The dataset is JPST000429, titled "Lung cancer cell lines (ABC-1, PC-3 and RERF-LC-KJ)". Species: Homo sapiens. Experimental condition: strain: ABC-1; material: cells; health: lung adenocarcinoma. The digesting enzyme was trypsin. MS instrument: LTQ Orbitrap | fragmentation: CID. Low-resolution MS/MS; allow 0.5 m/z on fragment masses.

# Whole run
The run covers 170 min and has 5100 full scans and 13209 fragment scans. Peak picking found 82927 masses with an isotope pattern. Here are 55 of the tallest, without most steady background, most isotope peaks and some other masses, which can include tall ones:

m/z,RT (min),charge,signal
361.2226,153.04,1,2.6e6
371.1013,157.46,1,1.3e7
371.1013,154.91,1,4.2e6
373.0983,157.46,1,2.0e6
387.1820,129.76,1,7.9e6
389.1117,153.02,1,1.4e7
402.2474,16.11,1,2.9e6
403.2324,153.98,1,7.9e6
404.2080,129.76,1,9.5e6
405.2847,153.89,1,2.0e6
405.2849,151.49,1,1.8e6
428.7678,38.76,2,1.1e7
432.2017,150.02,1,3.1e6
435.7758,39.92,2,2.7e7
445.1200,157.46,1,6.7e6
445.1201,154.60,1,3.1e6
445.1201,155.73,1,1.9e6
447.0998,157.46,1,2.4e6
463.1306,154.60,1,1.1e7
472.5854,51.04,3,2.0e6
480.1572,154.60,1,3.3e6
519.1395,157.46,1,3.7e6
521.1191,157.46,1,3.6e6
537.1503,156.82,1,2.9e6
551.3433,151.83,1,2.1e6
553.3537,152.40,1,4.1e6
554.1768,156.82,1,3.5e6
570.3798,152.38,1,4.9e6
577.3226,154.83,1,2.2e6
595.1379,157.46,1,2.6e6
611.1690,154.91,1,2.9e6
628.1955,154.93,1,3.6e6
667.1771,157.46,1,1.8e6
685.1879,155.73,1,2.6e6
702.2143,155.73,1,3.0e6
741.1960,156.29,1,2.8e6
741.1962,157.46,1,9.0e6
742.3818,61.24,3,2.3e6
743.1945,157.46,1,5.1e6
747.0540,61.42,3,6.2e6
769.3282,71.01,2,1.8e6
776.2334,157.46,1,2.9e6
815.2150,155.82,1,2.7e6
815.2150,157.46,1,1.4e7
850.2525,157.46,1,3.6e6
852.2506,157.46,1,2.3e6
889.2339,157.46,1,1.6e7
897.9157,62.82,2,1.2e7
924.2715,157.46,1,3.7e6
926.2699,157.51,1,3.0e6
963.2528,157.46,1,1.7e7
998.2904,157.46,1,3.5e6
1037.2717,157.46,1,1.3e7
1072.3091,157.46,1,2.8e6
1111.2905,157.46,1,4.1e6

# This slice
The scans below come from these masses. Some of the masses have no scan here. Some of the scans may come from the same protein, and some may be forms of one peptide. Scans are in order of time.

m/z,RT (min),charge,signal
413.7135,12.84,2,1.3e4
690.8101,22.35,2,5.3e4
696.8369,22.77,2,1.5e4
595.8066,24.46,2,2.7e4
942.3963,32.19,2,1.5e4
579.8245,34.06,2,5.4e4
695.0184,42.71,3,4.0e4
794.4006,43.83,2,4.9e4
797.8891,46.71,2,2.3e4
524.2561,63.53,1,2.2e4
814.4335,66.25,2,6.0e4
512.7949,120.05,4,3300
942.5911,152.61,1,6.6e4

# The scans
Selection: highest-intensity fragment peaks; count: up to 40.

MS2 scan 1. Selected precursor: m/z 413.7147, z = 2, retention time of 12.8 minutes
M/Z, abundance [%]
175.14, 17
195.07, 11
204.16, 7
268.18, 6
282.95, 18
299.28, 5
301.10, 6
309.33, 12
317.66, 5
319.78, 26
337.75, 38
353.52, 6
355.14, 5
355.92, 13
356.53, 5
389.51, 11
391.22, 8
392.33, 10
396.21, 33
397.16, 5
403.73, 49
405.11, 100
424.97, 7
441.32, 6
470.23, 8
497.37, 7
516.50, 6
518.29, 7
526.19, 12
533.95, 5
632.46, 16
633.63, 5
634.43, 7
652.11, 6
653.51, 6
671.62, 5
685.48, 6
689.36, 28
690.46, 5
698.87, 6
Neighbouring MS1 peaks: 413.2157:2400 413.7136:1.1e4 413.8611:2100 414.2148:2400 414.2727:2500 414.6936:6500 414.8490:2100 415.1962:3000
Peptide candidates:
* HGNITER (confidence 0.98)
From: Exophilin-5 (EXPH5, Q8NEV8)
Matched peaks:
y1: 175.14
b2: 195.07
b3: 309.33
y4: 518.29
y5: 632.46
y5 M+1: 633.63
y6: 689.36
y6 M+1: 690.46

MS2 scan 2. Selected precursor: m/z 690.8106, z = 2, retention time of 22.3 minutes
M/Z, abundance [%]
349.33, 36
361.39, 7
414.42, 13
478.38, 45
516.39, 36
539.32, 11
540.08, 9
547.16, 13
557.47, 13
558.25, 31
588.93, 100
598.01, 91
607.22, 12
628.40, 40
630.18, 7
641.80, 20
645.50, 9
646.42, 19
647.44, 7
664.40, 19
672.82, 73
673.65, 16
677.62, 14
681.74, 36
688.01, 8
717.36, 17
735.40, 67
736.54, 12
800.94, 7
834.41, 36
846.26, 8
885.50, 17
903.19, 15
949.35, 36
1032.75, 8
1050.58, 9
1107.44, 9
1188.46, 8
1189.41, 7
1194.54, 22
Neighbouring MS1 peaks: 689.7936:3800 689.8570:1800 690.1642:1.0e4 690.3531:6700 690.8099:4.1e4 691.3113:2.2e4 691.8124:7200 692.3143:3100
Peptide candidates:
* SVSGTDVQEEC[+71.0371]R (confidence 0.90)
From: Nuclear autoantigenic sperm protein (NASP, P49321)
Matched peaks:
y2: 349.33
b5-H2O: 414.42
y3: 478.38
b6: 547.16
y10²⁺: 598.01
y4: 607.22
b7-H2O: 628.40
b7: 646.42
prec-H2O²⁺: 681.74
y5-H2O: 717.36
y5: 735.40
y5 M+1: 736.54
y6: 834.41
b9-H2O: 885.50
b9: 903.19
y7: 949.35
y8: 1050.58
y9: 1107.44
b11-H2O: 1188.46
y10: 1194.54

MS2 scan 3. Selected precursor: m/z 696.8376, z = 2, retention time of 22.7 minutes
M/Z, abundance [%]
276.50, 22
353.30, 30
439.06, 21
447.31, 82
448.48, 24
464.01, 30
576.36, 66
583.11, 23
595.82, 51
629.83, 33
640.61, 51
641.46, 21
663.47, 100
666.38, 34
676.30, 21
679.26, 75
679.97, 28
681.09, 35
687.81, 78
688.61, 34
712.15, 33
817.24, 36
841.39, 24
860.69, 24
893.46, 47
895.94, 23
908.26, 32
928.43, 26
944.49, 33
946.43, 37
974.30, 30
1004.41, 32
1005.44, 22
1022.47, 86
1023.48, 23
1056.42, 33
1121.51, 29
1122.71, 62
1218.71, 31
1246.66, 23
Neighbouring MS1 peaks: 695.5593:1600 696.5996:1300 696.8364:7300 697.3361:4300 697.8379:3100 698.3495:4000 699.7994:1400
Peptide candidates:
* IASVETESEGSQR (confidence 0.99)
From: Isoform 3 of Formin-1 (FMN1, Q68DA7-3)
Matched peaks:
b4-H2O: 353.30
y4: 447.31
y4 M+1: 448.48
y5: 576.36
y12²⁺: 640.61
y6: 663.47
prec-H2O²⁺: 687.81
y8: 893.46
b9-H2O: 928.43
b9: 946.43
y9: 1022.47
y9 M+1: 1023.48
y10: 1121.51
b12: 1218.71

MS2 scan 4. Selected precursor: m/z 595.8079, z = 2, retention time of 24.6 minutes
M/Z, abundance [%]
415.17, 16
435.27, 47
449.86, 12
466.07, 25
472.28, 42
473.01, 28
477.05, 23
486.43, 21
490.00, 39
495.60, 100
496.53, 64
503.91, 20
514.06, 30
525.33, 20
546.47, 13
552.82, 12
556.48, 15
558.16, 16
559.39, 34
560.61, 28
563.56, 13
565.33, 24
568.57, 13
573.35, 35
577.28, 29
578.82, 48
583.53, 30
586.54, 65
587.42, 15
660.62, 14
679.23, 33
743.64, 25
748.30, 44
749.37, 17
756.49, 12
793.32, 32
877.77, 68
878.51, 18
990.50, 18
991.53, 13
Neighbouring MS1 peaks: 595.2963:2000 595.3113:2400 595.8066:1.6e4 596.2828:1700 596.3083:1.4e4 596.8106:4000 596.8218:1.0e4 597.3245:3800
Peptide candidates:
* SLIEANQSNSK (confidence 0.99)
From: Exophilin-5 (EXPH5, Q8NEV8)
Matched peaks:
a4: 415.17
y4: 435.27
y9²⁺: 495.60
prec-H2O²⁺: 586.54
y7: 748.30
y7 M+1: 749.37
b7: 756.49
y9: 990.50
y9 M+1: 991.53

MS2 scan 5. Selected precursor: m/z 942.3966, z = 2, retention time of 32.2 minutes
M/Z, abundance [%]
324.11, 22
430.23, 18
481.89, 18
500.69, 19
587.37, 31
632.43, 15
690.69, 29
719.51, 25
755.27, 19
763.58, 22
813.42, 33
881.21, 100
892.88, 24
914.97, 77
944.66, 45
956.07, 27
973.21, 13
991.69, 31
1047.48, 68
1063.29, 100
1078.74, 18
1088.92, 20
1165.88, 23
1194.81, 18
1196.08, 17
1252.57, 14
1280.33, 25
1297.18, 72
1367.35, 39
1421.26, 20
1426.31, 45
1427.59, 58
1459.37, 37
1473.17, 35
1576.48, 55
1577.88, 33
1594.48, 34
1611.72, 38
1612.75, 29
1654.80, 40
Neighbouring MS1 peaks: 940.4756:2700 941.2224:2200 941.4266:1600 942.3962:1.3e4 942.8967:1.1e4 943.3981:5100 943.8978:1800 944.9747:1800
Peptide candidates:
* NEDVC[+71.0371]SC[+71.0371]STDTSEVPR (confidence 0.90)
From: Nuclear pore complex protein Nup153 (NUP153, P49790)
Matched peaks:
a4: 430.23
y5: 587.37
b5: 632.43
b6: 719.51
y13²⁺: 763.58
y9: 991.69
y11: 1252.57
b11-NH3: 1280.33
y12: 1426.31

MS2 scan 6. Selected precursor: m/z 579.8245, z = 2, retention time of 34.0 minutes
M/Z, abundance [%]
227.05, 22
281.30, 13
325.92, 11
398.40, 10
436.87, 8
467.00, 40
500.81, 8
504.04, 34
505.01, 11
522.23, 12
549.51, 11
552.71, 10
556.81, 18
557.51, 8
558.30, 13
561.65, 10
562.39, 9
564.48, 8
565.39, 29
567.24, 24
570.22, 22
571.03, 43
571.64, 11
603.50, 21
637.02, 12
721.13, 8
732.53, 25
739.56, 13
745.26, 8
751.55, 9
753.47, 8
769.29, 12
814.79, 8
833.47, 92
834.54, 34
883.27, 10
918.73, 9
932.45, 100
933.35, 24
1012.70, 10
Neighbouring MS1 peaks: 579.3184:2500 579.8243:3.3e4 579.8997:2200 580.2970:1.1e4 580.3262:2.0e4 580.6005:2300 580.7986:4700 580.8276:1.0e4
Peptide candidates:
* ILVTEVNNEK (confidence 0.99)
From: Exophilin-5 (EXPH5, Q8NEV8)
Matched peaks:
b2: 227.05
y8²⁺: 467.00
y4: 504.04
y4 M+1: 505.01
prec-H2O²⁺: 571.03
prec-NH3²⁺: 571.64
y5: 603.50
y6: 732.53
b7-H2O: 751.55
b7: 769.29
y7: 833.47
y7 M+1: 834.54
y8: 932.45
y8 M+1: 933.35
b9: 1012.70

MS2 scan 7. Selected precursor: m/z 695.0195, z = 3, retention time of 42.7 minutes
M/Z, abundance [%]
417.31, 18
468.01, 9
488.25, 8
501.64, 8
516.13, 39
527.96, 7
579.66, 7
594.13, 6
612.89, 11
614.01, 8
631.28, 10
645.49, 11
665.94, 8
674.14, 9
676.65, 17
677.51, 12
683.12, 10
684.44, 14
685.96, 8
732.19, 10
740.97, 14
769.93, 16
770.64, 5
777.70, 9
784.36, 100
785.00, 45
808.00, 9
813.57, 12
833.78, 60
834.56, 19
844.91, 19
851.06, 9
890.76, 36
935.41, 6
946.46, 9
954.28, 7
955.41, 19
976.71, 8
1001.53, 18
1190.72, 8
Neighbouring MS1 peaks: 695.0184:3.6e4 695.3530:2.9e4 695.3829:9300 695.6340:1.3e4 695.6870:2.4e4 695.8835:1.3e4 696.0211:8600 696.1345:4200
Peptide candidates:
* SSELVSQQDSSPVEVHINK (confidence 0.90)
From: Exophilin-5 (EXPH5, Q8NEV8)
Matched peaks:
b4: 417.31
b5: 516.13
y16³⁺: 594.13
y11²⁺: 612.89
y12²⁺: 676.65
y13²⁺: 740.97
y14²⁺: 784.36
y15²⁺: 833.78
y16²⁺: 890.76
y8: 935.41
y17²⁺: 955.41

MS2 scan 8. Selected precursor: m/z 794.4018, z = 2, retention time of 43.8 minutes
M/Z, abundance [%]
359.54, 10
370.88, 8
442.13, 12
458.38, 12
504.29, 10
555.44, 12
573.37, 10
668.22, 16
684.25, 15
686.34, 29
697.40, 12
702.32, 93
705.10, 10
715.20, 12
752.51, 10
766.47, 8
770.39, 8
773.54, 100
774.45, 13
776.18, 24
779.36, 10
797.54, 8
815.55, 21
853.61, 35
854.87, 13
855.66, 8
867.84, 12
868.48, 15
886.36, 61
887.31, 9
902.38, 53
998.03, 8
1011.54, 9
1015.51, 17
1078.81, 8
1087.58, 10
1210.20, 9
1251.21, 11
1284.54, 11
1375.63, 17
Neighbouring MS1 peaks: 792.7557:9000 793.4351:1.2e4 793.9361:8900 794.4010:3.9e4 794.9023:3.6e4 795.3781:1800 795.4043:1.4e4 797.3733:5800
Peptide candidates:
* VLSDSALEAPEATER (confidence 0.90)
From: Exophilin-5 (EXPH5, Q8NEV8)
Matched peaks:
b6: 573.37
y6-H2O: 684.25
b7: 686.34
y6: 702.32
y7: 773.54
y7 M+1: 774.45
b9-H2O: 868.48
b9: 886.36
b9 M+1: 887.31
y8: 902.38
y9: 1015.51
b13: 1284.54
y13: 1375.63

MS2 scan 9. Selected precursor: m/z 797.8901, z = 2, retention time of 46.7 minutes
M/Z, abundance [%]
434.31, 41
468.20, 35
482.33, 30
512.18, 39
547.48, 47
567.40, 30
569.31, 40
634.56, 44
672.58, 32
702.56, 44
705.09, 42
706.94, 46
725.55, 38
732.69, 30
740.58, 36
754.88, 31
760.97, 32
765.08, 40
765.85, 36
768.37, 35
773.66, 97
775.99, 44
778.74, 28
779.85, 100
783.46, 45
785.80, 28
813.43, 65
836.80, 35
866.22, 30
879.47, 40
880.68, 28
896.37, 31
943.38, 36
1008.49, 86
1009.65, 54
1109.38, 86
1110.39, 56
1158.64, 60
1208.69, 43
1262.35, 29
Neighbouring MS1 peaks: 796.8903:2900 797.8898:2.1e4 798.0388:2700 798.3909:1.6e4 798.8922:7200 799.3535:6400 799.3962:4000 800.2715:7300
Peptide candidates:
* IN[Deamidated]GTVTENMSLTDAK (confidence 0.98)
From: Tight junction protein 1 (TJP1, Q07157)
Matched peaks:
y4: 434.31
y5: 547.48
b6-H2O: 569.31
y6: 634.56
y14-H2O²⁺: 732.69
y8: 879.47
y9: 1008.49
y9 M+1: 1009.65
y10: 1109.38
y10 M+1: 1110.39
y11: 1208.69

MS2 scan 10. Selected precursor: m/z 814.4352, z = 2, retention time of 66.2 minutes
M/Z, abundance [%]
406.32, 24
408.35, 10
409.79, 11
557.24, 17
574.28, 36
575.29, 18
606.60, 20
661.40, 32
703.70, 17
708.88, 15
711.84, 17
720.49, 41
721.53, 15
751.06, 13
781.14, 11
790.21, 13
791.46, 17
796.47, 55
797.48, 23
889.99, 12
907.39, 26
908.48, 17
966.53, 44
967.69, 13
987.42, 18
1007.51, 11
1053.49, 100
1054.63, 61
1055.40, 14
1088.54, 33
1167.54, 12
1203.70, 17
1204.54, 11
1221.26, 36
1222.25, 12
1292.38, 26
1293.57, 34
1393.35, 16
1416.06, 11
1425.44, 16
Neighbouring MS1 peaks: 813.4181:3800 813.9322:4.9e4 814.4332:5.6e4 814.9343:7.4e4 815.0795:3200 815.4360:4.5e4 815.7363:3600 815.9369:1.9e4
Peptide candidates:
* GFQQISFVNSIATSK at M+1 (confidence 0.90)
From: DNA topoisomerase 2-alpha (TOP2A, P11388)
Matched peaks:
y4: 406.32
b5-NH3: 557.24
b5: 574.28
b5 M+1: 575.29
b6: 661.40
y13²⁺: 711.84
y7: 720.49
y7 M+1: 721.53
b7-NH3: 791.46
b8: 907.39
b8 M+1: 908.48
y9: 966.53
y9 M+1: 967.69
y10: 1053.49
y10 M+1: 1054.63
b11-H2O: 1203.70

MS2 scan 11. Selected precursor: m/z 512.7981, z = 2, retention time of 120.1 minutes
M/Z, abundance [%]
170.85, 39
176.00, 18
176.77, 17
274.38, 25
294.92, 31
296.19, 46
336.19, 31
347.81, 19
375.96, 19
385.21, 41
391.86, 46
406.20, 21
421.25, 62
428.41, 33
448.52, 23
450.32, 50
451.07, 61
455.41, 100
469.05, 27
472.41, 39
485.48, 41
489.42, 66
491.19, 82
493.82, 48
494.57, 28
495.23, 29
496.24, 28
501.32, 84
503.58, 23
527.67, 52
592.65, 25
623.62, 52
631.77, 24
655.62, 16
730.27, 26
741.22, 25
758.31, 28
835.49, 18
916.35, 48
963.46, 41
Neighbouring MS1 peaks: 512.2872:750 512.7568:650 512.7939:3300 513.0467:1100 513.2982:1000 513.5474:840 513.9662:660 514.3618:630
Peptide candidates: unidentified

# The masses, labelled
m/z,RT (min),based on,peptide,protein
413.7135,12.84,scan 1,HGNITER,EXPH5
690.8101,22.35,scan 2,SVSGTDVQEEC[+71.0371]R,NASP
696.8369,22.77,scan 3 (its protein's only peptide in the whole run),IASVETESEGSQR,FMN1 (rests on one peptide)
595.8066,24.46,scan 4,SLIEANQSNSK,EXPH5
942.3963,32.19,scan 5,NEDVC[+71.0371]SC[+71.0371]STDTSEVPR,NUP153
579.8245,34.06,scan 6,ILVTEVNNEK,EXPH5
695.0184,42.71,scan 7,SSELVSQQDSSPVEVHINK,EXPH5
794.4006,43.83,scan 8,VLSDSALEAPEATER,EXPH5
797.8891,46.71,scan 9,IN[Deamidated]GTVTENMSLTDAK,TJP1
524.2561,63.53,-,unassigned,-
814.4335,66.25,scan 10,GFQQISFVNSIATSK at M+1,TOP2A
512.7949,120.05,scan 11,unassigned,-
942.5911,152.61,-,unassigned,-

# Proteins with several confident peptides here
- Scans 1, 4, 6, 7 and 8: 5 peptides of Exophilin-5 (EXPH5, Q8NEV8). These scans cover residues 252-258, 594-612, 692-701, 1001-1011 and 1084-1098 of its 1989 residues.